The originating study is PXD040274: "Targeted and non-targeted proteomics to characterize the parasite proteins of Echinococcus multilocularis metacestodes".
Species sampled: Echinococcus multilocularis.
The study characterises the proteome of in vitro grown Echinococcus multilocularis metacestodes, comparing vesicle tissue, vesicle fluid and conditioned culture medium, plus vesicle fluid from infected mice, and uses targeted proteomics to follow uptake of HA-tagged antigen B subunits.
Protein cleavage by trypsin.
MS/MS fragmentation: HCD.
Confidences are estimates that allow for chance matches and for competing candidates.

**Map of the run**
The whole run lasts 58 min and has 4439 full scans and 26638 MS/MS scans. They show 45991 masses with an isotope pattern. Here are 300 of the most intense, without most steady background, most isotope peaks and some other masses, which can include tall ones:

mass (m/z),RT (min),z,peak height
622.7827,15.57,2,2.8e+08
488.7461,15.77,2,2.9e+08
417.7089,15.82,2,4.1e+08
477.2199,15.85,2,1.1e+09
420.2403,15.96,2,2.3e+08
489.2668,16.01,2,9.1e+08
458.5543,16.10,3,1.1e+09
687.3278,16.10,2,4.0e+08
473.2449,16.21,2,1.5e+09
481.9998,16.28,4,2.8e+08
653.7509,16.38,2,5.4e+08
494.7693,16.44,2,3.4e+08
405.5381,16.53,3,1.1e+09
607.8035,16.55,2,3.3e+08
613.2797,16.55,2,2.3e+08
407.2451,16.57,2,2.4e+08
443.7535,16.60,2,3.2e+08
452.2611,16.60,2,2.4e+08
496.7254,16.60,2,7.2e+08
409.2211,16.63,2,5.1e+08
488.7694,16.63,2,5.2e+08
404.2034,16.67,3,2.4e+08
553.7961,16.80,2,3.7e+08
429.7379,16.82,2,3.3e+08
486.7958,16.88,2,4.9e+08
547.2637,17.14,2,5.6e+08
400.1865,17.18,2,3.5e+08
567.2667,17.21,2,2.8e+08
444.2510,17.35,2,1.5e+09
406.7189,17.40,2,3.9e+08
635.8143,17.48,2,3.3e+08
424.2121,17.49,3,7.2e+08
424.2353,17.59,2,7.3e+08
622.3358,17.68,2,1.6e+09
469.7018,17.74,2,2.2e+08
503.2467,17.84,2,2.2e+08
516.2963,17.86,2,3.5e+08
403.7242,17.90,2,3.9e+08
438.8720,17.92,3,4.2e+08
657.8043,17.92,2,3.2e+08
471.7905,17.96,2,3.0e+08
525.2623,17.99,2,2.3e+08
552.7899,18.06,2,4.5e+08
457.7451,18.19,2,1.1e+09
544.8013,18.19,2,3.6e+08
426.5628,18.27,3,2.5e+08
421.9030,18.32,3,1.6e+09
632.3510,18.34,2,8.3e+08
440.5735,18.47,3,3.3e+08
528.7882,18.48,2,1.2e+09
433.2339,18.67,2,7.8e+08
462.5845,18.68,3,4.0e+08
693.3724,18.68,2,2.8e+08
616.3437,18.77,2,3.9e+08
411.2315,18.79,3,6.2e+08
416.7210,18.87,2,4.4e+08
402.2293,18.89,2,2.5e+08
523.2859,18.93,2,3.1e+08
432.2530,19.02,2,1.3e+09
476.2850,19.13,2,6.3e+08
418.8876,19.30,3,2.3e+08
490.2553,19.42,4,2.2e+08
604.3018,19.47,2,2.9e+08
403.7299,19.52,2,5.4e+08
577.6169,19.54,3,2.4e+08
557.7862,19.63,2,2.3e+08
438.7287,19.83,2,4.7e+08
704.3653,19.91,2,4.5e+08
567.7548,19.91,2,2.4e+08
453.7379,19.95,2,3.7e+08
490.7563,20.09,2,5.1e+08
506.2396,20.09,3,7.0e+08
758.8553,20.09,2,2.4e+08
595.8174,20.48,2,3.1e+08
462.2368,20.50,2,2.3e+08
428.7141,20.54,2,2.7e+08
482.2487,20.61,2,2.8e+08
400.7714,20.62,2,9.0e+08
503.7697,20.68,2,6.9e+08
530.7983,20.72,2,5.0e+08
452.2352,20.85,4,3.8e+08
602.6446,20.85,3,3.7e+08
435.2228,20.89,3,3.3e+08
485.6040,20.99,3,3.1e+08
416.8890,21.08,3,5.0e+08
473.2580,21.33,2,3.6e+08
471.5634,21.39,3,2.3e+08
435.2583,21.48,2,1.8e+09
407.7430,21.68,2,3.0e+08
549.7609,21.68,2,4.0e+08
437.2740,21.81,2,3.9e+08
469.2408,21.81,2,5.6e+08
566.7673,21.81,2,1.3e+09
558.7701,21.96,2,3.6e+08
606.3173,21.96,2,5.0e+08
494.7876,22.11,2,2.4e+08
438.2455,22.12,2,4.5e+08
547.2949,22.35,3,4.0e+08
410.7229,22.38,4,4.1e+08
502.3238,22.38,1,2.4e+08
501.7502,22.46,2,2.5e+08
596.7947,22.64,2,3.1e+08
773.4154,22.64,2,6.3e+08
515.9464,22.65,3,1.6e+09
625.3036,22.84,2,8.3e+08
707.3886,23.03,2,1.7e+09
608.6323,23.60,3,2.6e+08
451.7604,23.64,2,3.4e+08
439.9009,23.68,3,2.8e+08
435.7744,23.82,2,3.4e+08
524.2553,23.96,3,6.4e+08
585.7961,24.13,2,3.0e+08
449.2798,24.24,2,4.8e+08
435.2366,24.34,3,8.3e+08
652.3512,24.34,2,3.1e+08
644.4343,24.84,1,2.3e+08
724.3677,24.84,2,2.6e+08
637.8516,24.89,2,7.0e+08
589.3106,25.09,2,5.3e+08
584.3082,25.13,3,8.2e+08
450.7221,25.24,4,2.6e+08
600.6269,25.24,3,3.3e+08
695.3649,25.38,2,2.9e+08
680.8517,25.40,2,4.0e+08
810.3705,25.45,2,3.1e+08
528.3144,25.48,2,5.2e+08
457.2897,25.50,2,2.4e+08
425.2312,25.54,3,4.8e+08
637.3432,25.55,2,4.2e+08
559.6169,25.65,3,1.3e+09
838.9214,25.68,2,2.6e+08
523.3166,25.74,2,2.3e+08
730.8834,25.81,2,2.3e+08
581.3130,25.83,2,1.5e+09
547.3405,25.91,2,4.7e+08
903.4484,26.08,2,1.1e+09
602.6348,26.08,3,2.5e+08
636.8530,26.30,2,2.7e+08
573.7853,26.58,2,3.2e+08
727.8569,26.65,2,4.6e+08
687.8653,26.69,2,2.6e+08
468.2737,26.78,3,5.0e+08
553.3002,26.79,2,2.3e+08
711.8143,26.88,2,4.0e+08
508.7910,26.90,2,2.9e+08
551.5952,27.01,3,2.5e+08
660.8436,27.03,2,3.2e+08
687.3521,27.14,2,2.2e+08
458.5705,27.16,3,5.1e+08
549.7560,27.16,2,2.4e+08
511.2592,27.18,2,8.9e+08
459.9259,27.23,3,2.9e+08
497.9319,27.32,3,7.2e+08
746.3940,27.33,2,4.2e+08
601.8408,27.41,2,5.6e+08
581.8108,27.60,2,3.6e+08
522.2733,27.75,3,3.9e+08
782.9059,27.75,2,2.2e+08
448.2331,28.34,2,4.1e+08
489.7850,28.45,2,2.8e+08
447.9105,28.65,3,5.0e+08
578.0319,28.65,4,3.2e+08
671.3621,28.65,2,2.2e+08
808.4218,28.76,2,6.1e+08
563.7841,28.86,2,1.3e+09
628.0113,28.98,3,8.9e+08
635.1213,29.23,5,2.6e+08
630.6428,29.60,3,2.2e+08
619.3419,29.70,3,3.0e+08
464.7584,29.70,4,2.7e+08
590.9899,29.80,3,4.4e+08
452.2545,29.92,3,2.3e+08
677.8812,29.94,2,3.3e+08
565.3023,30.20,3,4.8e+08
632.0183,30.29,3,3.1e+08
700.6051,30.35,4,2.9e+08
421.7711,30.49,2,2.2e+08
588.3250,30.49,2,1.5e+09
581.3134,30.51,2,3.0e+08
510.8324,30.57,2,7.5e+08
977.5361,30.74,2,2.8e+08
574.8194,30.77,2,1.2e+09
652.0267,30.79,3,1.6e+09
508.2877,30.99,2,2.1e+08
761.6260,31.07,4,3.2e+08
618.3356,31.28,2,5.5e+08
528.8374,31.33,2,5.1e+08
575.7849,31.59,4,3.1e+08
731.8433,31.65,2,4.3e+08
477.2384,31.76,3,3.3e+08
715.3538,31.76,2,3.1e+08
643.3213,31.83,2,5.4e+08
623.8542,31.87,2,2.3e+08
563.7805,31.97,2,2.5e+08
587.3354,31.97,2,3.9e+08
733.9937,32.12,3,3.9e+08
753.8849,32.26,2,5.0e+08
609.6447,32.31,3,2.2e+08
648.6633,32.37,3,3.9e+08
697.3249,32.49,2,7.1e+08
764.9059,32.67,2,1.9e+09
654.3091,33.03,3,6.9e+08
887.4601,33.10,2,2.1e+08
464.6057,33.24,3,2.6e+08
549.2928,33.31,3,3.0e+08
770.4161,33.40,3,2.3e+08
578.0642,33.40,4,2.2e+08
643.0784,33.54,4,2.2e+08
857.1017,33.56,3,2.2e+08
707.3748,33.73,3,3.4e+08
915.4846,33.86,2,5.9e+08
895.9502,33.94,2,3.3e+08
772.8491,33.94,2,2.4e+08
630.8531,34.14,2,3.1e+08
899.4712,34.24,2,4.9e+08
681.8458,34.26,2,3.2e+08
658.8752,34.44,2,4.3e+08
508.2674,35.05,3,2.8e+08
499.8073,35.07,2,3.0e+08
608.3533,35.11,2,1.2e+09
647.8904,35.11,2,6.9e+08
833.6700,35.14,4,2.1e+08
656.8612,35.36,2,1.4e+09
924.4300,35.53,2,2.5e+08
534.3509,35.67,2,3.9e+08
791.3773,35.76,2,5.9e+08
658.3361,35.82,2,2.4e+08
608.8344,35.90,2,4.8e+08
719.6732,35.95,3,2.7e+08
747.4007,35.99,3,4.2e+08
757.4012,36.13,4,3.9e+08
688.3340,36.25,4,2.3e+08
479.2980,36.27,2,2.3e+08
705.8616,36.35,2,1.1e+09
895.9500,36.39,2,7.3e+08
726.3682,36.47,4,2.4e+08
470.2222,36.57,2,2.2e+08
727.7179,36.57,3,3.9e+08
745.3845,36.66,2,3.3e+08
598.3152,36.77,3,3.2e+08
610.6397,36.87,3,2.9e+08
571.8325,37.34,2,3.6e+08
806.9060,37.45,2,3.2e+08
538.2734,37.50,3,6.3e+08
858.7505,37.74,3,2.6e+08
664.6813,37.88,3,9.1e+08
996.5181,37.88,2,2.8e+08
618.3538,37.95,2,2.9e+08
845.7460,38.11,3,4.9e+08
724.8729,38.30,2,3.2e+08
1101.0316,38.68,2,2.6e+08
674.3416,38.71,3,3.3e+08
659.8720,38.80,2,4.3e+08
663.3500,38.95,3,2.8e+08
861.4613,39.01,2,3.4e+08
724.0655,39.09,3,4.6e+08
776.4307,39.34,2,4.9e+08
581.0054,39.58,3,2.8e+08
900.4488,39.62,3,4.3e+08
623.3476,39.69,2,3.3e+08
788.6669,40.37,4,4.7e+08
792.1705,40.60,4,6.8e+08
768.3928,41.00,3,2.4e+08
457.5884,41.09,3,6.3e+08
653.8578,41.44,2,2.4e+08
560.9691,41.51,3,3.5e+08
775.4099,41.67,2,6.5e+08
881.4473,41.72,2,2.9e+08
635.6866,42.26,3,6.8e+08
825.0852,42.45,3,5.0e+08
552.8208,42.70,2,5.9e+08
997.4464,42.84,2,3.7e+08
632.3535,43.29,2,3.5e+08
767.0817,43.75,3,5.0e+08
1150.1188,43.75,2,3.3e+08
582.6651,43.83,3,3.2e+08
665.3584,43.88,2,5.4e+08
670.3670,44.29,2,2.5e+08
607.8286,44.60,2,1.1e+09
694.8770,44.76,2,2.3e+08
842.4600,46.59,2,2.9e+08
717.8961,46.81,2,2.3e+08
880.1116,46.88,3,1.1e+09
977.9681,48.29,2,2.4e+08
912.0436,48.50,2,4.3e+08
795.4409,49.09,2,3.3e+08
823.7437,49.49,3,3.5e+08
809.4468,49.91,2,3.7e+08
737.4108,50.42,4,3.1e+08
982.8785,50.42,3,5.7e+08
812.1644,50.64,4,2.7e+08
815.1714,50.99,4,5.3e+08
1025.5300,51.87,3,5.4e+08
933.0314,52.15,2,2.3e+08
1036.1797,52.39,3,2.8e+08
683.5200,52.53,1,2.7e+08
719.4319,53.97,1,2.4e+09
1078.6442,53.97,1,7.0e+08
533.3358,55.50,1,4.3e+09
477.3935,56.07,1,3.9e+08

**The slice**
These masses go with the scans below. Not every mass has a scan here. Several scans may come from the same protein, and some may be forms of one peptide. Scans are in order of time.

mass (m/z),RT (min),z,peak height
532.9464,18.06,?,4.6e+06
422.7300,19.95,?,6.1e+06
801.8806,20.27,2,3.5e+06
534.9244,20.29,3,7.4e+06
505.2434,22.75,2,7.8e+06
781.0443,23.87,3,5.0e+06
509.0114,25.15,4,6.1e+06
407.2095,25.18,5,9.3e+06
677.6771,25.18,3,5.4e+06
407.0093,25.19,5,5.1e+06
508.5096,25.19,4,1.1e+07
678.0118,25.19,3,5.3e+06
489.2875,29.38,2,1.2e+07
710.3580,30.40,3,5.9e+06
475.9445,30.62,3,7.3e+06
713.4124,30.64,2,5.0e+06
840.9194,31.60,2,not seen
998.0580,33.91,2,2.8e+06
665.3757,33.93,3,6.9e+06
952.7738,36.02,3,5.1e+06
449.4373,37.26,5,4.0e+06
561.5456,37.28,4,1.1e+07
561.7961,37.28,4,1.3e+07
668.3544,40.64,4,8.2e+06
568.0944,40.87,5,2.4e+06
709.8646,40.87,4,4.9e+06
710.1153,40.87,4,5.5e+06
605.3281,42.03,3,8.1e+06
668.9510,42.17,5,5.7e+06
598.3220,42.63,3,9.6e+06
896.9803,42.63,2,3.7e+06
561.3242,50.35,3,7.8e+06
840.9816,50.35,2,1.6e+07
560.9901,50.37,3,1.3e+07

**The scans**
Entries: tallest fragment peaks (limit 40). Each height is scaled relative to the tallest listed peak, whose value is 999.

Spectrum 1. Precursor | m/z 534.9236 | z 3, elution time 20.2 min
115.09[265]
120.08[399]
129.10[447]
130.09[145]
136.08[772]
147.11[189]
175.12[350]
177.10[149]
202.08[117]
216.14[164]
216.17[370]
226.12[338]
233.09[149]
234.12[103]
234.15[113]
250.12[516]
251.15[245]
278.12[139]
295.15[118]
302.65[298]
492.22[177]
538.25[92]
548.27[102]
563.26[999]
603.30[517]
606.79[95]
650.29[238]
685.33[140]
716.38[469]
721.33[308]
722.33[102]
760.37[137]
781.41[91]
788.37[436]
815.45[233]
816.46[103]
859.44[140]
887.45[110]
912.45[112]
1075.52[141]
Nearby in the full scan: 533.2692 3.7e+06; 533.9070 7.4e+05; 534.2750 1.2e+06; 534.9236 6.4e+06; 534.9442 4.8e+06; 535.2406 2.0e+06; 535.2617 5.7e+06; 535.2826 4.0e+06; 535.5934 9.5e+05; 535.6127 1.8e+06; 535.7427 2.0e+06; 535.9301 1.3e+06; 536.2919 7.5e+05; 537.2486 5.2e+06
Plausible peptides:
- NYLHYNLHDQASK, very likely, 90%
From: 26S proteasome regulatory subunit RPN3 (EmuJ_000395500, A0A068Y3Q4)
Annotated peaks:
- 136.08: immonium Y
- 250.12: a2
- 129.10: y1-18
- 147.11: y1
- 130.09: y1-17
- 1075.52: y9
- 685.33: y6
- 278.12: b2
- 234.15: y2
- 912.45: y8
- 548.27: y5
- 606.79: y10^2
- 538.25: y9^2
Probable co-eluting peptide: RYDGAPQVIYQHR, 3+, precursor 534.94. Ions: y1 175.12, b4 492.22, b5 563.26, y4 603.30, y5 716.38, b7 788.37

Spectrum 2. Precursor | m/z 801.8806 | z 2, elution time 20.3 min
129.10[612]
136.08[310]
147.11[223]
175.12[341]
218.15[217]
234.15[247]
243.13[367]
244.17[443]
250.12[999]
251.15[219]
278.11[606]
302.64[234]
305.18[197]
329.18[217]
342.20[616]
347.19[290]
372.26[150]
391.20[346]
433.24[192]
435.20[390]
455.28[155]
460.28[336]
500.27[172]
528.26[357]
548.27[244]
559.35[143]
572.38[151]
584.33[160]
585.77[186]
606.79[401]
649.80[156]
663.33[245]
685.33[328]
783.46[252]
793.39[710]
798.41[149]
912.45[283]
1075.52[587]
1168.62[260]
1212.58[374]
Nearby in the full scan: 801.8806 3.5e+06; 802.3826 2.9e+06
The same neutral mass as scan 1, at another charge and at about the same time. Recurring here: scan 1's b2, y1, y2, y5, y6, y8, y9 and y10^2.
Plausible peptides:
- NYLHYNLHDQASK, very likely, 90%
From: 26S proteasome regulatory subunit RPN3 (EmuJ_000395500, A0A068Y3Q4)
Annotated peaks:
- 250.12: a2
- 129.10: y1-18
- 278.11: b2
- 1075.52: y9
- 606.79: y10^2
- 1212.58: y10
- 528.26: b4
- 391.20: b3
- 685.33: y6
- 136.08: immonium Y
- 912.45: y8
- 234.15: y2
- 663.33: y11^2
- 548.27: y5
- 147.11: y1
- 251.15: internal-LH
- 305.18: y3
- 433.24: y4
- 585.77: b9^2
- 500.27: a4
- 649.80: b10^2
- 798.41: y7

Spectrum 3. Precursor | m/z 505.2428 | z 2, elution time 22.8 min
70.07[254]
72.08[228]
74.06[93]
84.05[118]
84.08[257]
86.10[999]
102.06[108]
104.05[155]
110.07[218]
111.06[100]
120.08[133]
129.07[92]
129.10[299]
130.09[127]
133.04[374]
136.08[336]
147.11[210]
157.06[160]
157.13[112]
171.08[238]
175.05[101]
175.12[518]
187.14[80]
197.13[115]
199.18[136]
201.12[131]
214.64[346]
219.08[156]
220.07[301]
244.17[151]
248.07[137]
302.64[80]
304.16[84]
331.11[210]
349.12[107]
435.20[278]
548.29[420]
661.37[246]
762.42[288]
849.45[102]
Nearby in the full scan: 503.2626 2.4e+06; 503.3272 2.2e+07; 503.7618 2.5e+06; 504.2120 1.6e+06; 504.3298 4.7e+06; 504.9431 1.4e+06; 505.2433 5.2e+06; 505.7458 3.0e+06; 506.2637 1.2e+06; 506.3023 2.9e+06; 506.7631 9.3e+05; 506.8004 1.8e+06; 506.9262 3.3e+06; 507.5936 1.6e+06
Plausible peptides:
- C[Carbamidomethyl]STLLMER, near certain, 99%
From: 26S proteasome regulatory subunit RPN3 (EmuJ_000395500, A0A068Y3Q4)
Annotated peaks:
- 86.10: immonium L/I
- 175.12: y1
- 548.29: y4
- 133.04: a1
- 220.07: a2
- 762.42: y6
- 435.20: y3
- 661.37: y5
- 331.11: b3-18
- 104.05: immonium M
- 248.07: b2
- 84.05: immonium E-18
- 102.06: immonium E
- 349.12: b3
- 849.45: y7
- 74.06: immonium T
- 304.16: y2

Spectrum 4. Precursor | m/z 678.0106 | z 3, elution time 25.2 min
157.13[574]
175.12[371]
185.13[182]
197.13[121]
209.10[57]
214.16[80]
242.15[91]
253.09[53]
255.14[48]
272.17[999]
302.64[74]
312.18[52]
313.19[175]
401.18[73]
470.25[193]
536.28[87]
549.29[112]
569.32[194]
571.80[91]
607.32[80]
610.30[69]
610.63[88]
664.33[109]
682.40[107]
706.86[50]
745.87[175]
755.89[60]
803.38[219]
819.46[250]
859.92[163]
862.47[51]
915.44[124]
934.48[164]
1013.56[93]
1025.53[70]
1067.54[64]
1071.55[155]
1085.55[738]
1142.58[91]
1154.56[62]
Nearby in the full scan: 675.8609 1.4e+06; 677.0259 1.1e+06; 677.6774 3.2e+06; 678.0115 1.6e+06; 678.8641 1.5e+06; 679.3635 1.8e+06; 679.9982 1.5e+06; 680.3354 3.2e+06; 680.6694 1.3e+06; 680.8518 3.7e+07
Plausible peptides:
- AIQLDYNAAHDHLVSAHR as its M+1 isotope, near certain, 99%
From: 26S proteasome regulatory subunit RPN3 (EmuJ_000395500, A0A068Y3Q4)
Annotated peaks:
- 157.13: a2
- 175.12: y1
- 819.46: y7
- 803.38: y14^2
- 569.32: y5
- 470.25: y4
- 185.13: b2
- 745.87: y13^2
- 313.19: b3
- 934.48: y8
- 859.92: y15^2
- 1071.55: y9
- 915.44: y16-17^2
- 664.33: y12^2
- 682.40: y6
- 242.15: internal-IQ
- 571.80: y10^2
- 1142.58: y10
- 536.28: y9^2
- 607.32: y11^2
- 214.16: internal-IQ-28
- 209.10: internal-AH
- 253.09: internal-HD
- 312.18: y2

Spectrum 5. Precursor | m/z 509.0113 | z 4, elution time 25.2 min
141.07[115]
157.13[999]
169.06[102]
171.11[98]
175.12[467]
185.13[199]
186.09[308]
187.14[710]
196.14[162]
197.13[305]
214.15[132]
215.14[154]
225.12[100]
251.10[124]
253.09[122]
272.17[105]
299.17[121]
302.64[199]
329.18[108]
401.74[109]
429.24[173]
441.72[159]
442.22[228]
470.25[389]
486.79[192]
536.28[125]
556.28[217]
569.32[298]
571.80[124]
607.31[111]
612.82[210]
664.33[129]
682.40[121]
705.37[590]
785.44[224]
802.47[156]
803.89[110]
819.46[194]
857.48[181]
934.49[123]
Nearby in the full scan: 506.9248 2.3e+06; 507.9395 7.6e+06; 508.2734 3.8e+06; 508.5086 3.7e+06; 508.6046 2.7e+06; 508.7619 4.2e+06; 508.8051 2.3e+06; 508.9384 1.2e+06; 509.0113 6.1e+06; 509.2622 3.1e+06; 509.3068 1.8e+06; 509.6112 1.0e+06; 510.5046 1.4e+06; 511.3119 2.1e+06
Plausible peptides:
- AIQLDYNAAHDHLVSAHR as its M+2 isotope, near certain, 98%
From: 26S proteasome regulatory subunit RPN3 (EmuJ_000395500, A0A068Y3Q4)
Annotated peaks:
- 157.13: a2
- 175.12: y1
- 470.25: y4
- 569.32: y5
- 185.13: b2
- 819.46: y7
- 536.28: y9^2
- 571.80: y10^2
- 934.49: y8
- 682.40: y6
- 607.31: y11^2

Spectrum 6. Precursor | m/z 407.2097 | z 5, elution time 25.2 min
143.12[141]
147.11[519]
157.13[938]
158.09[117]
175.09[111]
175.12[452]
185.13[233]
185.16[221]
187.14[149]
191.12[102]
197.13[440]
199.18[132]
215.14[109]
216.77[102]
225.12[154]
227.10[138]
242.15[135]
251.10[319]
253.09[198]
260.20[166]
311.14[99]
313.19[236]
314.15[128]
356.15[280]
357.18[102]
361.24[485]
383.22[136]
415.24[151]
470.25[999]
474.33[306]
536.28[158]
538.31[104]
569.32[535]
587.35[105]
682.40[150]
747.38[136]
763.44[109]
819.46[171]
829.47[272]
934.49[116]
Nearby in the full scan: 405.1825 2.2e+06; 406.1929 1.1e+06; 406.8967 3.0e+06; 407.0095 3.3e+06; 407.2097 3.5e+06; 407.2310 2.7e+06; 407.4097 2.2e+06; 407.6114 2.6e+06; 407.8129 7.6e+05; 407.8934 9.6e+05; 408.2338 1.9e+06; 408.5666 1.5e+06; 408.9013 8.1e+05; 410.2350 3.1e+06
Plausible peptides:
- AIQLDYNAAHDHLVSAHR as its M+1 isotope, near certain, 98%
From: 26S proteasome regulatory subunit RPN3 (EmuJ_000395500, A0A068Y3Q4)
Annotated peaks:
- 470.25: y4
- 157.13: a2
- 569.32: y5
- 175.12: y1
- 313.19: b3
- 185.13: b2
- 253.09: internal-HD
- 819.46: y7
- 536.28: y9^2
- 682.40: y6
- 383.22: y3
- 242.15: internal-IQ
- 158.09: y1-17
- 934.49: y8

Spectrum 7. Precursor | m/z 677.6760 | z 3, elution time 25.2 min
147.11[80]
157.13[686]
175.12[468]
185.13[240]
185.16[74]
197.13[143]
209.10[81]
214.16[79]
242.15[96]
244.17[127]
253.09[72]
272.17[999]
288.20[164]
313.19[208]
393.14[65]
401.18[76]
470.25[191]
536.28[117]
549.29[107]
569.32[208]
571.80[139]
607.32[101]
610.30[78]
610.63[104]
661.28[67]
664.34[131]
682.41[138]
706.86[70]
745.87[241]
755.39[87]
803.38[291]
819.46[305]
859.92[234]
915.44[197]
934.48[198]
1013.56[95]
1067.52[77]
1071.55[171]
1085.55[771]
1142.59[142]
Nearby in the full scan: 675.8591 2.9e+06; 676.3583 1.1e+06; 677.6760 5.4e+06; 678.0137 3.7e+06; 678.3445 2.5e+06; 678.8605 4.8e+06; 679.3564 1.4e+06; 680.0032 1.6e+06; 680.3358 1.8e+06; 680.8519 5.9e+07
Plausible peptides:
- AIQLDYNAAHDHLVSAHR, near certain, 99%
From: 26S proteasome regulatory subunit RPN3 (EmuJ_000395500, A0A068Y3Q4)
Annotated peaks:
- 157.13: a2
- 175.12: y1
- 819.46: y7
- 803.38: y14^2
- 745.87: y13^2
- 185.13: b2
- 859.92: y15^2
- 313.19: b3
- 569.32: y5
- 934.48: y8
- 915.44: y16-17^2
- 470.25: y4
- 1071.55: y9
- 1142.59: y10
- 571.80: y10^2
- 682.41: y6
- 664.34: y12^2
- 536.28: y9^2
- 607.32: y11^2
- 242.15: internal-IQ
- 209.10: internal-AH
- 214.16: internal-IQ-28
- 253.09: internal-HD
- 393.14: internal-DYN

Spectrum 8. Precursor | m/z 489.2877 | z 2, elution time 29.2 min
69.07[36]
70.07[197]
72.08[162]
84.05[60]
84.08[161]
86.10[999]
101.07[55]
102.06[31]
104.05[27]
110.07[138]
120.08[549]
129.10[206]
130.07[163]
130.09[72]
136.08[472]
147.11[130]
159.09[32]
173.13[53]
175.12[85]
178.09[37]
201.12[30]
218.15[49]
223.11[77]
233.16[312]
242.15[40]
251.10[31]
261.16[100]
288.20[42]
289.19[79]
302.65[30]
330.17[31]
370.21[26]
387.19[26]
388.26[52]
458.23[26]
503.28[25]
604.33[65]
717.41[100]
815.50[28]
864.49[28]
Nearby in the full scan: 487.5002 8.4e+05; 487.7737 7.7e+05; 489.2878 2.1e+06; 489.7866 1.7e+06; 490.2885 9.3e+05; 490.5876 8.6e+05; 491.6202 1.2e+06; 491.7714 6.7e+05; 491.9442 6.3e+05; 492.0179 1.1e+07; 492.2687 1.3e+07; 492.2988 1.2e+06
Plausible peptides:
- IFLTDVAAK, near certain, 99%
From: 26S proteasome regulatory subunit RPN3 (EmuJ_000395500, A0A068Y3Q4)
Annotated peaks:
- 86.10: immonium L/I
- 120.08: immonium F
- 233.16: a2
- 129.10: y1-18
- 72.08: immonium V
- 84.08: immonium K-17
- 147.11: y1
- 717.41: y7
- 261.16: b2
- 289.19: y3
- 130.09: y1-17
- 604.33: y6
- 388.26: y4
- 218.15: y2
- 242.15: internal-VAA
- 330.17: internal-LTD
- 201.12: y2-17
- 864.49: y8
- 387.19: internal-TDVA
- 503.28: y5

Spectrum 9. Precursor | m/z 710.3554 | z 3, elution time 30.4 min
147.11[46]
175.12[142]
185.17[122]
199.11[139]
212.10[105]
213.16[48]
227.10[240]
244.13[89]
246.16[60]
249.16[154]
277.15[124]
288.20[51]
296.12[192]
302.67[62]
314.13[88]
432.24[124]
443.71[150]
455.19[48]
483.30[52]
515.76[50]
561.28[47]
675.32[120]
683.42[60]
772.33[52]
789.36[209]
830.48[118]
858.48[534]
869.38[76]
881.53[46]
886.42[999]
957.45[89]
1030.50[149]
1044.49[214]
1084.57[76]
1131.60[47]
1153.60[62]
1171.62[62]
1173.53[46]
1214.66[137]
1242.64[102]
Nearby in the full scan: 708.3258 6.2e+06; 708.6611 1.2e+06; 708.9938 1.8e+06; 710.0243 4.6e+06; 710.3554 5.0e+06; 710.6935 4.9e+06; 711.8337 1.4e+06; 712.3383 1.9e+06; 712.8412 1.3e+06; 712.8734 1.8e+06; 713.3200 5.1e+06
Plausible peptides:
- LVNRVEFPESAPNNEWAR as its M+1 isotope, near certain, 99%
From: 26S proteasome regulatory subunit RPN3 (EmuJ_000395500, A0A068Y3Q4)
Annotated peaks:
- 886.42: y7
- 858.48: b7
- 227.10: internal-PE
- 1044.49: y9
- 789.36: y6
- 296.12: internal-PES-18
- 443.71: y7^2
- 175.12: y1
- 199.11: internal-PE-28
- 1214.66: a11
- 432.24: y3
- 185.17: a2
- 675.32: y5
- 830.48: a7
- 212.10: internal-PN
- 1242.64: b11
- 957.45: y8
- 314.13: internal-PES
- 1084.57: b9
- 1153.60: b10-18
- 1171.62: b10
- 246.16: y2
- 772.33: y6-17
- 483.30: b4
- 455.19: internal-PNNE
- 213.16: b2
- 561.28: y4
- 1173.53: y10

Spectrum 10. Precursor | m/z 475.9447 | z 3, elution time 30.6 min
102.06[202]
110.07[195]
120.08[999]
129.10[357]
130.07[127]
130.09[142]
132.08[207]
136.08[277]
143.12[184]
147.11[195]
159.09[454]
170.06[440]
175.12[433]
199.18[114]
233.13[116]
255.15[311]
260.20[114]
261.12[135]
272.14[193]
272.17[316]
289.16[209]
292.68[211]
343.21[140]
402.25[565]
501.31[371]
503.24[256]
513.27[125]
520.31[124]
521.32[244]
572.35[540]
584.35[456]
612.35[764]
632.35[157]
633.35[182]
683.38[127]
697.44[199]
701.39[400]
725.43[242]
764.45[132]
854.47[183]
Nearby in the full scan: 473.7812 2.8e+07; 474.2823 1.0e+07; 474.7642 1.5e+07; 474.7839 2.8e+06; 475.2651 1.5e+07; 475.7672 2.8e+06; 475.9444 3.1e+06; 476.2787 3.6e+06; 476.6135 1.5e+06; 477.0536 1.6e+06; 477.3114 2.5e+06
Plausible peptides:
- AIRDGVIEAVINR, near certain, 99%
From: 26S proteasome regulatory subunit RPN3 (EmuJ_000395500, A0A068Y3Q4)
Annotated peaks:
- 612.35: b6
- 402.25: y3
- 572.35: y5
- 584.35: a6
- 175.12: y1
- 701.39: y6
- 501.31: y4
- 725.43: b7
- 289.16: y2
- 102.06: immonium E
- 697.44: a7
- 272.14: y2-17
- 854.47: b8
- 683.38: y6-18
- 513.27: b5

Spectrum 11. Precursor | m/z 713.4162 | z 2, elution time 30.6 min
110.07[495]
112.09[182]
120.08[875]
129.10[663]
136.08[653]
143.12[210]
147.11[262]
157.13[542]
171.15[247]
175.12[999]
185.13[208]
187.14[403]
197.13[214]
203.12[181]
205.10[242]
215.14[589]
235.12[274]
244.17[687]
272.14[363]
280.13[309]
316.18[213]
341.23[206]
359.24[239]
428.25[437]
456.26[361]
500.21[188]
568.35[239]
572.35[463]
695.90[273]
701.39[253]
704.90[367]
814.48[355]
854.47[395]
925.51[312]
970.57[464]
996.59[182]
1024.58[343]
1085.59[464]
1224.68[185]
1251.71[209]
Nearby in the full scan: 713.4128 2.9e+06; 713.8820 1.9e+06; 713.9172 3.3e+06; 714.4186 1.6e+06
The same neutral mass as scan 10, in a different charge state and at about the same time. Recurring here: scan 10's b8, y1, y5 and y6.
Plausible peptides:
- AIRDGVIEAVINR, near certain, 99%
From: 26S proteasome regulatory subunit RPN3 (EmuJ_000395500, A0A068Y3Q4)
Annotated peaks:
- 175.12: y1
- 157.13: a2
- 970.57: y9
- 1085.59: y10
- 572.35: y5
- 854.47: b8
- 704.90: prec-17^2
- 272.14: y2-17
- 456.26: b4
- 814.48: y7
- 1024.58: b10
- 925.51: b9
- 701.39: y6
- 1251.71: b12
- 185.13: b2
- 341.23: b3
- 996.59: a10
- 112.09: immonium R-17

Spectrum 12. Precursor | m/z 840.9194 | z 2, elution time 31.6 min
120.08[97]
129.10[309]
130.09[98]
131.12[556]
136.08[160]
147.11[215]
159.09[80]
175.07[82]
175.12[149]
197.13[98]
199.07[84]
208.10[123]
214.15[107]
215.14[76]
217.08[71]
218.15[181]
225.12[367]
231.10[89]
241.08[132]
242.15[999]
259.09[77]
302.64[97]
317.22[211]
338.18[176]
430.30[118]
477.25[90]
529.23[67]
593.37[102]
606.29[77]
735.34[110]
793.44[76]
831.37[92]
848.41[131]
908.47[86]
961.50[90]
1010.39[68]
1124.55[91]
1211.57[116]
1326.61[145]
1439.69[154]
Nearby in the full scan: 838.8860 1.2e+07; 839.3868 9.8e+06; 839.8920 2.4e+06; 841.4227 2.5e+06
Plausible peptides:
- LQLDSSEDAEYIVAK, near certain, 99%
From: 26S proteasome regulatory subunit RPN3 (EmuJ_000395500, A0A068Y3Q4)
Annotated peaks:
- 242.15: b2
- 225.12: b2-17
- 129.10: y1-18
- 147.11: y1
- 317.22: y3
- 218.15: y2
- 136.08: immonium Y
- 1439.69: y13
- 1326.61: y12
- 430.30: y4
- 1211.57: y11
- 214.15: a2
- 593.37: y5
- 130.09: y1-17
- 1124.55: y10
- 908.47: y8
- 199.07: internal-SE-18
- 175.07: internal-SS
- 606.29: y11^2
- 793.44: y7
- 217.08: internal-SE

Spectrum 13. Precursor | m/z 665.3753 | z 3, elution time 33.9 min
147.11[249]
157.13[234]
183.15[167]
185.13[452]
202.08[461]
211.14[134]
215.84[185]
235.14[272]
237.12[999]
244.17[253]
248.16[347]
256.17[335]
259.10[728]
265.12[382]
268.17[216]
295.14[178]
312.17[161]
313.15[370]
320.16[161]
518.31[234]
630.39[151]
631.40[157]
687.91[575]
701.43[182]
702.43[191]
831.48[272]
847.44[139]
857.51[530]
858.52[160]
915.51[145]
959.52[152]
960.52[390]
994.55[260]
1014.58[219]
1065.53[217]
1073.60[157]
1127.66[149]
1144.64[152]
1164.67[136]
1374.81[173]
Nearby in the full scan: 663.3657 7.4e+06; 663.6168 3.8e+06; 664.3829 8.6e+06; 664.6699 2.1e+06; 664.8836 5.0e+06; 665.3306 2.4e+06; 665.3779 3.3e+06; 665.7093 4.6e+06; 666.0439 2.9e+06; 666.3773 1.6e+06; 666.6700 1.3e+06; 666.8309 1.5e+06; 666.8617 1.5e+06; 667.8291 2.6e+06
Plausible peptides:
- SNGVYVPIGIHPSNVVITK, very likely, 90%
From: 60S ribosomal protein L26 (EmuJ_000972500, A0A068YB66)
Annotated peaks:
- 259.10: b3
- 687.91: y13^2
- 857.51: y8
- 202.08: b2
- 248.16: y2
- 147.11: y1
- 518.31: internal-PIGIH
- 268.17: internal-PIG
- 1374.81: y13
- 320.16: internal-GVY
- 915.51: b18-18^2
- 1164.67: y11

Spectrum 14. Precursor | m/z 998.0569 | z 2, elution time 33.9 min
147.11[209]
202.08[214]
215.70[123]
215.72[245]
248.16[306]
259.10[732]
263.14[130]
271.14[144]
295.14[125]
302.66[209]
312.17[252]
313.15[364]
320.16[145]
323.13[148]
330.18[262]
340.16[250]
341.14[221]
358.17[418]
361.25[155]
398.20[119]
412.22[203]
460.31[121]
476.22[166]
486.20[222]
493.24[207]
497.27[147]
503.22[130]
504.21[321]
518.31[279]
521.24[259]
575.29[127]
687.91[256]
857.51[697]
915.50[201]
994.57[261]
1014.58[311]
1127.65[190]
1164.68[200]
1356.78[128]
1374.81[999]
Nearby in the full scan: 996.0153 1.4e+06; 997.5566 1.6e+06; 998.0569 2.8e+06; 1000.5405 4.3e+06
Plausible peptides:
- SNGVYVPIGIHPSNVVITK as its M+1 isotope, near certain, 99%
From: 60S ribosomal protein L26 (EmuJ_000972500, A0A068YB66)
Annotated peaks:
- 1374.81: y13
- 259.10: b3
- 857.51: y8
- 358.17: b4
- 504.21: b5-17
- 248.16: y2
- 518.31: internal-PIGIH
- 330.18: a4
- 994.57: y9
- 521.24: b5
- 687.91: y13^2
- 340.16: b4-18
- 341.14: b4-17
- 202.08: b2
- 147.11: y1
- 493.24: a5
- 915.50: b18-18^2
- 1164.68: y11
- 361.25: y3
- 497.27: internal-PSNVV
- 320.16: internal-GVY
- 271.14: internal-NGV
- 503.22: b5-18
- 263.14: internal-VY
- 460.31: y4
- 398.20: internal-PSNV

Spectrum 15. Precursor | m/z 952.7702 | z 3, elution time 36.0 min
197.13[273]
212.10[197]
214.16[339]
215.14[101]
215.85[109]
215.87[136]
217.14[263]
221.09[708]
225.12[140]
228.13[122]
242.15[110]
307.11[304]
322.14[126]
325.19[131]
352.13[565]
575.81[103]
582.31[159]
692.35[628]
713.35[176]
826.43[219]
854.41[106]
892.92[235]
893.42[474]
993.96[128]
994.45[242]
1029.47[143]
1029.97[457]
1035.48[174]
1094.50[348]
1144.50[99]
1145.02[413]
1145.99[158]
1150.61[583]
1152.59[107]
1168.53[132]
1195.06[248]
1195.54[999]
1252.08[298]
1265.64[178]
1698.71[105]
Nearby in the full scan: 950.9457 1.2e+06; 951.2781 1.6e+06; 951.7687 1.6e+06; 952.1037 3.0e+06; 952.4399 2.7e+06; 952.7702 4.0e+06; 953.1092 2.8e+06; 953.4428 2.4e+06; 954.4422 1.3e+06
Plausible peptides:
- GYMITTEASDLYSTREPMDQFNQR as its M+3 isotope, very likely, 90%
From: 26S proteasome regulatory subunit RPN3 (EmuJ_000395500, A0A068Y3Q4)
Annotated peaks:
- 221.09: b2
- 692.35: y5
- 352.13: b3
- 893.42: y14^2 iso1
- 1029.97: y17^2 iso1
- 994.45: y16^2 iso1
- 892.92: y14^2
- 1035.48: y8
- 1029.47: y17^2
- 993.96: y16^2

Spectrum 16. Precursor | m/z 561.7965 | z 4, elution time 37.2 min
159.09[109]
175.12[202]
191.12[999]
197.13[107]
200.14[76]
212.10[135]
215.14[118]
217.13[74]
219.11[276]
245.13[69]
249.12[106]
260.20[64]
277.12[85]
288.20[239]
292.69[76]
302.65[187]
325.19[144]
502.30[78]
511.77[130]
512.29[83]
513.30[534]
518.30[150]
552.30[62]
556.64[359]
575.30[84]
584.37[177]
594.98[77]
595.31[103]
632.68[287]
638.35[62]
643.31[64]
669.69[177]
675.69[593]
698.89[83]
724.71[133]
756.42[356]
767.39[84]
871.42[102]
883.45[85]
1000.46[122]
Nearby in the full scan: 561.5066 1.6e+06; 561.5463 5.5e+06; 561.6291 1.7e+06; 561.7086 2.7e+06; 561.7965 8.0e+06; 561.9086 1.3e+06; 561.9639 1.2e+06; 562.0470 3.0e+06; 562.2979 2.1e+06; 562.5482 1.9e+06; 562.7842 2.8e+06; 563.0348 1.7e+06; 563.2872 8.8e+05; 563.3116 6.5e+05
Plausible peptides:
- AFELDDRLEEIRPFLHSR as its M+1 isotope, near certain, 99%
From: 26S proteasome regulatory subunit RPN3 (EmuJ_000395500, A0A068Y3Q4)
Annotated peaks:
- 191.12: a2
- 675.69: y16^3
- 513.30: y8^2
- 556.64: y13^3
- 756.42: y6
- 632.68: y15^3
- 219.11: b2
- 175.12: y1
- 518.30: y12^3
- 724.71: y17^3
- 249.12: internal-FE-28
- 595.31: y14^3 iso1
- 883.45: y14-17^2
- 277.12: internal-FE
- 698.89: y11^2
- 594.98: y14^3
- 217.13: internal-PF-28
- 245.13: internal-PF

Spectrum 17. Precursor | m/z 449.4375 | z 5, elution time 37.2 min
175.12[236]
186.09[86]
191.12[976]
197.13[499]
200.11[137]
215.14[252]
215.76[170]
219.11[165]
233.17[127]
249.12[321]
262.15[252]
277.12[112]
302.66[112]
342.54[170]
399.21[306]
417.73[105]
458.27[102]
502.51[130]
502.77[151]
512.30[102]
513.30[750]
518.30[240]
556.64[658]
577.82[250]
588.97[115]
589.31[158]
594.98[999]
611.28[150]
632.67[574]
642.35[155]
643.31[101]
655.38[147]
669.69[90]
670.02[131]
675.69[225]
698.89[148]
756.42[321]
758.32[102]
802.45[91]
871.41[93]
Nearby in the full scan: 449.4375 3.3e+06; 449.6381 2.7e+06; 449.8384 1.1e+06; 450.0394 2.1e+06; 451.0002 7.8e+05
Plausible peptides:
- AFELDDRLEEIRPFLHSR, near certain, 99%
From: 26S proteasome regulatory subunit RPN3 (EmuJ_000395500, A0A068Y3Q4)
Annotated peaks:
- 594.98: y14^3
- 191.12: a2
- 513.30: y8^2
- 556.64: y13^3
- 632.67: y15^3
- 756.42: y6
- 249.12: internal-FE-28
- 399.21: y3
- 262.15: y2
- 577.82: y9^2
- 518.30: y12^3
- 175.12: y1
- 675.69: y16^3
- 342.54: y8^3
- 219.11: b2
- 642.35: y10^2
- 698.89: y11^2
- 200.11: y3^2
- 277.12: internal-FE
- 512.30: y4

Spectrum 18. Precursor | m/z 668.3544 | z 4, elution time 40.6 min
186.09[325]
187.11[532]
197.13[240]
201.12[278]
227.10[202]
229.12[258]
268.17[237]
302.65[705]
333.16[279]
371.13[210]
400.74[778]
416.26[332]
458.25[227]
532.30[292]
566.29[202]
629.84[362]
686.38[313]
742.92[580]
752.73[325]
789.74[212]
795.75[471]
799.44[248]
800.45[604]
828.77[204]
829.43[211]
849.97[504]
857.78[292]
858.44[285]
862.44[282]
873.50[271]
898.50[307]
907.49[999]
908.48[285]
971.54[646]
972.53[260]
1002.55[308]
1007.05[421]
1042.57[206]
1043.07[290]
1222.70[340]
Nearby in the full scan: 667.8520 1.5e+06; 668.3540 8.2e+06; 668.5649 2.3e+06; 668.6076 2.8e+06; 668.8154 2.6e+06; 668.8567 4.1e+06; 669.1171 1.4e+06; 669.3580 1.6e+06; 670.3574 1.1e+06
Plausible peptides:
- VSVEGDAAKDVDLLTLEDIRDQIR, near certain, 99%
From: 26S proteasome regulatory subunit RPN3 (EmuJ_000395500, A0A068Y3Q4)
Annotated peaks:
- 907.49: y15^2
- 400.74: y6^2
- 971.54: y16^2
- 742.92: y12^2
- 187.11: b2
- 849.97: y14^2
- 795.75: y21^3
- 1007.05: y17^2
- 629.84: y10^2
- 416.26: y3
- 752.73: y20^3
- 686.38: y11^2
- 857.78: y23^3
- 1043.07: y18^2 iso1
- 201.12: internal-VE-28
- 229.12: internal-VE
- 268.17: b3-18
- 1042.57: y18^2
- 828.77: y22^3

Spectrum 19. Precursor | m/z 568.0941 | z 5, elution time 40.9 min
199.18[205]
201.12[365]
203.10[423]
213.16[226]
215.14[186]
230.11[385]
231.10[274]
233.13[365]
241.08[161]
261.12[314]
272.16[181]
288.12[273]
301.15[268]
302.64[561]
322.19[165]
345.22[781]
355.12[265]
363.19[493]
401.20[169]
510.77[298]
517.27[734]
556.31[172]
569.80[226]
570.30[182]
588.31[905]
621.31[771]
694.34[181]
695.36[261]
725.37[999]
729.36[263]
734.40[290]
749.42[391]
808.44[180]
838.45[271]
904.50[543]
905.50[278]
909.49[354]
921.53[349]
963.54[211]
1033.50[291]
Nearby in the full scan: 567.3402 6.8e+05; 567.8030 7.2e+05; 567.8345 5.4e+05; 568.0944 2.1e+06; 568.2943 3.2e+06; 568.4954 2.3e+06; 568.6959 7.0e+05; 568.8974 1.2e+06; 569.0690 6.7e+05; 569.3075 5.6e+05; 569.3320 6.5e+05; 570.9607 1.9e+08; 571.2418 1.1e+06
Plausible peptides:
- QEDLKDALHPYFQLTQAIHAGDLGR, very likely, 90%
From: 26S proteasome regulatory subunit RPN3 (EmuJ_000395500, A0A068Y3Q4)
Annotated peaks:
- 725.37: y7
- 588.31: y6
- 345.22: y3
- 517.27: y5
- 363.19: y7^2
- 230.11: a2
- 233.13: internal-PY-28
- 909.49: y9
- 261.12: internal-PY
- 510.77: y10-17^2
- 1033.50: b9-17
- 838.45: y8
- 301.15: internal-TQA
- 355.12: b3-18
- 729.36: b12^2
- 569.80: y11^2
- 215.14: internal-LT
- 570.30: y6-18
- 322.19: internal-ALH
- 241.08: b2-17

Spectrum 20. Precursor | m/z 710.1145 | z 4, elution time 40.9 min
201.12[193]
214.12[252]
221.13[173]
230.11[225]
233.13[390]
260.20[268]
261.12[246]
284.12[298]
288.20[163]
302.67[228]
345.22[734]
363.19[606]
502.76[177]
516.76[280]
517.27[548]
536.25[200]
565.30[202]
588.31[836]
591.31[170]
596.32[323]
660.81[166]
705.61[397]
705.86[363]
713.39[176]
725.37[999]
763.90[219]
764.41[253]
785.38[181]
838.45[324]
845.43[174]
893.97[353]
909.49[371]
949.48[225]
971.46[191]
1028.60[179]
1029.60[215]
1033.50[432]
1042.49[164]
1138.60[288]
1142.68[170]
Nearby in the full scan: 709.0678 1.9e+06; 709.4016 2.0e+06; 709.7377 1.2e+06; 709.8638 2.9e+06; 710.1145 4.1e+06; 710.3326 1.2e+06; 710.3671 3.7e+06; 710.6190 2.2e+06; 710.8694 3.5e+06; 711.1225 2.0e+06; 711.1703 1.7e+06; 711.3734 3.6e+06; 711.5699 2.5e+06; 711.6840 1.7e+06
Plausible peptides:
- QEDLKDALHPYFQLTQAIHAGDLGR as its M+1 isotope, very likely, 90%
From: 26S proteasome regulatory subunit RPN3 (EmuJ_000395500, A0A068Y3Q4)
Annotated peaks:
- 725.37: y7
- 588.31: y6
- 345.22: y3
- 363.19: y7^2
- 517.27: y5
- 1033.50: b9-17
- 705.61: prec-17^4
- 233.13: internal-PY-28
- 909.49: y9
- 705.86: prec-17^4 iso1
- 893.97: y16^2
- 838.45: y8
- 596.32: y16^3
- 1138.60: y11
- 516.76: b9-18^2
- 261.12: internal-PY
- 230.11: a2
- 763.90: y14^2
- 536.25: internal-PYFQ
- 845.43: y15^2

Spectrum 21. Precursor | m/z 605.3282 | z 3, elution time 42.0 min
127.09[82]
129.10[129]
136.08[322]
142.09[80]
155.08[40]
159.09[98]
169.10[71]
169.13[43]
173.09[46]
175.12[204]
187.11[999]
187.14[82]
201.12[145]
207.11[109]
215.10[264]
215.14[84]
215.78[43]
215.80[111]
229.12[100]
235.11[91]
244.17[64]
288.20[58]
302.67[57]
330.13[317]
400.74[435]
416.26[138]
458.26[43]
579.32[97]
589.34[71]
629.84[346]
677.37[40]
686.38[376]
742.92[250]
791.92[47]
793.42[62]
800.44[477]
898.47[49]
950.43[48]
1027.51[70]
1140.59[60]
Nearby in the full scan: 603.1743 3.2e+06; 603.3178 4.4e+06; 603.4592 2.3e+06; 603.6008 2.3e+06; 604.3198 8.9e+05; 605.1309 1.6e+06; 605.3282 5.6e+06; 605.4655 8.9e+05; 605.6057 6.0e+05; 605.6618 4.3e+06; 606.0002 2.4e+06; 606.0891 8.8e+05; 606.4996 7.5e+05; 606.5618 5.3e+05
Compared with scan 18, this peptide measures about 856.43 Da lighter. Shared peaks include scan 18's y3, y6^2, y10^2, y11^2 and y12^2.
Plausible peptides:
- DVDLLTLEDIRDQIR, near certain, 99%
From: 26S proteasome regulatory subunit RPN3 (EmuJ_000395500, A0A068Y3Q4)
Annotated peaks:
- 187.11: a2
- 800.44: y13^2
- 400.74: y6^2
- 686.38: y11^2
- 629.84: y10^2
- 330.13: b3
- 215.10: b2
- 742.92: y12^2
- 175.12: y1
- 201.12: internal-DL-28
- 416.26: y3
- 229.12: internal-DL
- 579.32: y9^2
- 215.14: internal-LT
- 187.14: internal-LT-28
- 1027.51: y8-17
- 1140.59: y9-17
- 288.20: y2
- 898.47: y7-17
- 791.92: y13-17^2
- 458.26: y7^2
- 677.37: y11-18^2

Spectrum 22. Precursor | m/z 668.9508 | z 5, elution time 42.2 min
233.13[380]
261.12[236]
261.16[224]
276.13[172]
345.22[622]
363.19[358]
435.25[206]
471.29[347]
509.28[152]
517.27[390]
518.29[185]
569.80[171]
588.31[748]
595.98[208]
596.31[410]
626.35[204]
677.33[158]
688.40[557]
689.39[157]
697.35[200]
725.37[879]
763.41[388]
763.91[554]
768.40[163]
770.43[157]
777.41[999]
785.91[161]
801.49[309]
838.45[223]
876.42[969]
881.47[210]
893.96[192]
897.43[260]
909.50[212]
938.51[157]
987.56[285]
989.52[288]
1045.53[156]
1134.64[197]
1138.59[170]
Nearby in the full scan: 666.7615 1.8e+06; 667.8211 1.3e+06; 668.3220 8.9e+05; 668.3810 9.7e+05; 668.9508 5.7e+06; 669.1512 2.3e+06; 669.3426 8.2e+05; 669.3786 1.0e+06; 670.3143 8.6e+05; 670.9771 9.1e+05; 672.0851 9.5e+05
Plausible peptides:
- SIFRQEDLKDALHPYFQLTQAIHAGDLGR as its M+1 isotope, very likely, 90%
From: 26S proteasome regulatory subunit RPN3 (EmuJ_000395500, A0A068Y3Q4)
Annotated peaks:
- 777.41: b13^2
- 876.42: b7
- 725.37: y7
- 588.31: y6
- 345.22: y3
- 763.91: y14^2
- 596.31: y16^3
- 517.27: y5
- 233.13: internal-PY-28
- 363.19: y7^2
- 989.52: b8
- 261.12: internal-PY
- 838.45: y8
- 909.50: y9
- 626.35: y12^2
- 893.96: y16^2
- 276.13: internal-FQ
- 569.80: y11^2
- 1138.59: y11
- 768.40: b19^3

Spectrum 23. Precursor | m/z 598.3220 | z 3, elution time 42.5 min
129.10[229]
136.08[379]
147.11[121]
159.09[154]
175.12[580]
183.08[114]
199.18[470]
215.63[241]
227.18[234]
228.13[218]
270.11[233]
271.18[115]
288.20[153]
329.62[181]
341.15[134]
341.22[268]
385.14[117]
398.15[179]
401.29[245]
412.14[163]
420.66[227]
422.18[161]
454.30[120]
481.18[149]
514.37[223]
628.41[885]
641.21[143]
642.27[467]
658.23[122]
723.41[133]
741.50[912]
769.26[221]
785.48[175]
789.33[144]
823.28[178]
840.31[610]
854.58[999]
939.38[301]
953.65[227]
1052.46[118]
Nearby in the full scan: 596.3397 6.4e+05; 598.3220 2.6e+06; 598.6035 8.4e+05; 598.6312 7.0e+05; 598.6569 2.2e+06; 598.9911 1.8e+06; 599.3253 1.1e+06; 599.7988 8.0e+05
Plausible peptides:
- NNHDC[Carbamidomethyl]QAVLINLLLR, near certain, 99%
From: 26S proteasome regulatory subunit RPN3 (EmuJ_000395500, A0A068Y3Q4)
Annotated peaks:
- 854.58: y7
- 741.50: y6
- 628.41: y5
- 840.31: b7
- 175.12: y1
- 199.18: internal-LI-28
- 939.38: b8
- 341.22: internal-LIN
- 401.29: y3
- 227.18: internal-LI
- 953.65: y8
- 420.66: b7^2
- 514.37: y4
- 769.26: b6
- 228.13: internal-IN
- 823.28: b7-17
- 412.14: b7-17^2
- 288.20: y2
- 481.18: b4
- 641.21: b5
- 454.30: internal-LINL
- 1052.46: b9
- 385.14: b6^2
- 271.18: y2-17

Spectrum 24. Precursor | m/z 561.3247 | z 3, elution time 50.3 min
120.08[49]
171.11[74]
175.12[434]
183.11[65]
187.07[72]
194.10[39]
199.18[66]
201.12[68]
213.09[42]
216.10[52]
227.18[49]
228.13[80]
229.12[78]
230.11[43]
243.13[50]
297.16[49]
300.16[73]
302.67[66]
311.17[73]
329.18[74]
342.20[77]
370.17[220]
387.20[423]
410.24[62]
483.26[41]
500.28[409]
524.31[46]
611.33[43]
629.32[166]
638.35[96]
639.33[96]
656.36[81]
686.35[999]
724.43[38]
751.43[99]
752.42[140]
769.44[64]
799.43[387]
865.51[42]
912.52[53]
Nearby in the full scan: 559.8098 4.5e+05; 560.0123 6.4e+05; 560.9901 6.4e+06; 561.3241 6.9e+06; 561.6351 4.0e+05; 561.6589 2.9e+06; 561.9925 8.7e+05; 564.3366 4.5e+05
Plausible peptides:
- LNTVVELLLGELPDR as its M+1 isotope, near certain, 99%
From: 26S proteasome regulatory subunit RPN3 (EmuJ_000395500, A0A068Y3Q4)
Annotated peaks:
- 686.35: y6
- 175.12: y1
- 387.20: y3
- 500.28: y4
- 799.43: y7
- 370.17: y3-17
- 629.32: y5
- 752.42: b7-17
- 751.43: b7-18
- 639.33: b6-17
- 638.35: b6-18
- 656.36: b6
- 228.13: b2
- 229.12: internal-VE
- 342.20: internal-VEL
- 329.18: b3
- 171.11: internal-LG
- 300.16: internal-LGE
- 311.17: b3-18
- 187.07: internal-GE
- 201.12: internal-TV
- 199.18: internal-LL-28
- 183.11: internal-TV-18
- 769.44: b7
- 410.24: b4-18
- 912.52: y8
- 216.10: internal-NT
- 243.13: internal-EL
- 227.18: internal-LL
- 213.09: internal-PD
- 865.51: b8-17
- 483.26: y4-17
- 194.10: y3^2

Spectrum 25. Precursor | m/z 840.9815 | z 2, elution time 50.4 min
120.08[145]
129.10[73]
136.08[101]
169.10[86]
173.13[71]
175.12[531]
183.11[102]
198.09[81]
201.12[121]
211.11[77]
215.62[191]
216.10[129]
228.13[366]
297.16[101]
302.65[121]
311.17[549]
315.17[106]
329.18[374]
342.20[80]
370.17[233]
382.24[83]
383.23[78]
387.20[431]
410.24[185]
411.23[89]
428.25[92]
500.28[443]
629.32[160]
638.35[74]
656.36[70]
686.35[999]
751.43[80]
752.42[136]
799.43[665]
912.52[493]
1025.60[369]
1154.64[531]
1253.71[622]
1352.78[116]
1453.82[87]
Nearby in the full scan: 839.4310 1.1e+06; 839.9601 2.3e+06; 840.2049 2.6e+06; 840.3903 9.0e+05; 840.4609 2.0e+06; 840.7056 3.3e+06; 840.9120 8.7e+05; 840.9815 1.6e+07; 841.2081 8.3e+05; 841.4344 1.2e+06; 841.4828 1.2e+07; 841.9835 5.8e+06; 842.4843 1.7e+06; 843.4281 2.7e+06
Plausible peptides:
- LNTVVELLLGELPDR, near certain, 99%
From: 26S proteasome regulatory subunit RPN3 (EmuJ_000395500, A0A068Y3Q4)
Annotated peaks:
- 686.35: y6
- 799.43: y7
- 1253.71: y11
- 311.17: b3-18
- 1154.64: y10
- 175.12: y1
- 912.52: y8
- 500.28: y4
- 387.20: y3
- 329.18: b3
- 1025.60: y9
- 228.13: b2
- 370.17: y3-17
- 410.24: b4-18
- 629.32: y5
- 752.42: b7-17
- 216.10: internal-NT
- 201.12: internal-TV
- 1352.78: y12
- 315.17: internal-NTV
- 183.11: internal-TV-18
- 297.16: internal-NTV-18
- 428.25: b4
- 411.23: b4-17
- 1453.82: y13
- 198.09: internal-NT-18
- 751.43: b7-18
- 342.20: internal-VEL
- 211.11: b2-17
- 638.35: b6-18
- 173.13: internal-TV-28
- 656.36: b6

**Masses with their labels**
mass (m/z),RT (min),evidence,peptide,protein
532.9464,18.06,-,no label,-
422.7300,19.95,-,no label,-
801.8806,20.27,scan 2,NYLHYNLHDQASK,26S proteasome regulatory subunit RPN3 (A0A068Y3Q4)
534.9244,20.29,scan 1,NYLHYNLHDQASK,26S proteasome regulatory subunit RPN3 (A0A068Y3Q4)
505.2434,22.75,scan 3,C[Carbamidomethyl]STLLMER,26S proteasome regulatory subunit RPN3 (A0A068Y3Q4)
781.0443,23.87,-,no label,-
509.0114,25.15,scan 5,AIQLDYNAAHDHLVSAHR as its M+2 isotope,26S proteasome regulatory subunit RPN3 (A0A068Y3Q4)
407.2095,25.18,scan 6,AIQLDYNAAHDHLVSAHR as its M+1 isotope,26S proteasome regulatory subunit RPN3 (A0A068Y3Q4)
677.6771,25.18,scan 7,AIQLDYNAAHDHLVSAHR,26S proteasome regulatory subunit RPN3 (A0A068Y3Q4)
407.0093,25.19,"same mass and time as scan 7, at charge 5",AIQLDYNAAHDHLVSAHR,26S proteasome regulatory subunit RPN3 (A0A068Y3Q4)
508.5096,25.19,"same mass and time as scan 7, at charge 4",AIQLDYNAAHDHLVSAHR,26S proteasome regulatory subunit RPN3 (A0A068Y3Q4)
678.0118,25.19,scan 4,AIQLDYNAAHDHLVSAHR as its M+1 isotope,26S proteasome regulatory subunit RPN3 (A0A068Y3Q4)
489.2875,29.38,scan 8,IFLTDVAAK,26S proteasome regulatory subunit RPN3 (A0A068Y3Q4)
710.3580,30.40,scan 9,LVNRVEFPESAPNNEWAR as its M+1 isotope,26S proteasome regulatory subunit RPN3 (A0A068Y3Q4)
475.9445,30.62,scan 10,AIRDGVIEAVINR,26S proteasome regulatory subunit RPN3 (A0A068Y3Q4)
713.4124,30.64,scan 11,AIRDGVIEAVINR,26S proteasome regulatory subunit RPN3 (A0A068Y3Q4)
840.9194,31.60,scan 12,LQLDSSEDAEYIVAK,26S proteasome regulatory subunit RPN3 (A0A068Y3Q4)
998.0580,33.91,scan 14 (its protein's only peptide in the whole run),SNGVYVPIGIHPSNVVITK as its M+1 isotope,60S ribosomal protein L26 (A0A068YB66) (rests on one peptide)
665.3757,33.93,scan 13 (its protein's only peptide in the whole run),SNGVYVPIGIHPSNVVITK,60S ribosomal protein L26 (A0A068YB66) (rests on one peptide)
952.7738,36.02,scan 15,GYMITTEASDLYSTREPMDQFNQR as its M+3 isotope,26S proteasome regulatory subunit RPN3 (A0A068Y3Q4)
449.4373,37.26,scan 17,AFELDDRLEEIRPFLHSR,26S proteasome regulatory subunit RPN3 (A0A068Y3Q4)
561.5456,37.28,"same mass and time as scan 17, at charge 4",AFELDDRLEEIRPFLHSR,26S proteasome regulatory subunit RPN3 (A0A068Y3Q4)
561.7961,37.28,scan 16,AFELDDRLEEIRPFLHSR as its M+1 isotope,26S proteasome regulatory subunit RPN3 (A0A068Y3Q4)
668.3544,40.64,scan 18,VSVEGDAAKDVDLLTLEDIRDQIR,26S proteasome regulatory subunit RPN3 (A0A068Y3Q4)
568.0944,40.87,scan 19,QEDLKDALHPYFQLTQAIHAGDLGR,26S proteasome regulatory subunit RPN3 (A0A068Y3Q4)
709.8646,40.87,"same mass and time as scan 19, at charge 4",QEDLKDALHPYFQLTQAIHAGDLGR,26S proteasome regulatory subunit RPN3 (A0A068Y3Q4)
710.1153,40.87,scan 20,QEDLKDALHPYFQLTQAIHAGDLGR as its M+1 isotope,26S proteasome regulatory subunit RPN3 (A0A068Y3Q4)
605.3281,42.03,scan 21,DVDLLTLEDIRDQIR,26S proteasome regulatory subunit RPN3 (A0A068Y3Q4)
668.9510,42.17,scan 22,SIFRQEDLKDALHPYFQLTQAIHAGDLGR as its M+1 isotope,26S proteasome regulatory subunit RPN3 (A0A068Y3Q4)
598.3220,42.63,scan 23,NNHDC[Carbamidomethyl]QAVLINLLLR,26S proteasome regulatory subunit RPN3 (A0A068Y3Q4)
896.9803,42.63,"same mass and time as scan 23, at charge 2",NNHDC[Carbamidomethyl]QAVLINLLLR,26S proteasome regulatory subunit RPN3 (A0A068Y3Q4)
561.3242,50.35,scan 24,LNTVVELLLGELPDR as its M+1 isotope,26S proteasome regulatory subunit RPN3 (A0A068Y3Q4)
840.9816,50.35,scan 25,LNTVVELLLGELPDR,26S proteasome regulatory subunit RPN3 (A0A068Y3Q4)
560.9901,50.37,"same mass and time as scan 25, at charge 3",LNTVVELLLGELPDR,26S proteasome regulatory subunit RPN3 (A0A068Y3Q4)

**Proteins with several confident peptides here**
- Scans 1, 2, 3, 4, 5, 6, 7, 8, 9, 10, 11, 12, 15, 16, 17, 18, 19, 20, 21, 22, 23, 24 and 25: 15 peptides of 26S proteasome regulatory subunit RPN3 (EmuJ_000395500, A0A068Y3Q4). These scans cover residues 23-46, 151-158, 181-198, 206-251, 261-278, 295-338, 381-417 and 420-443 of its 498 residues.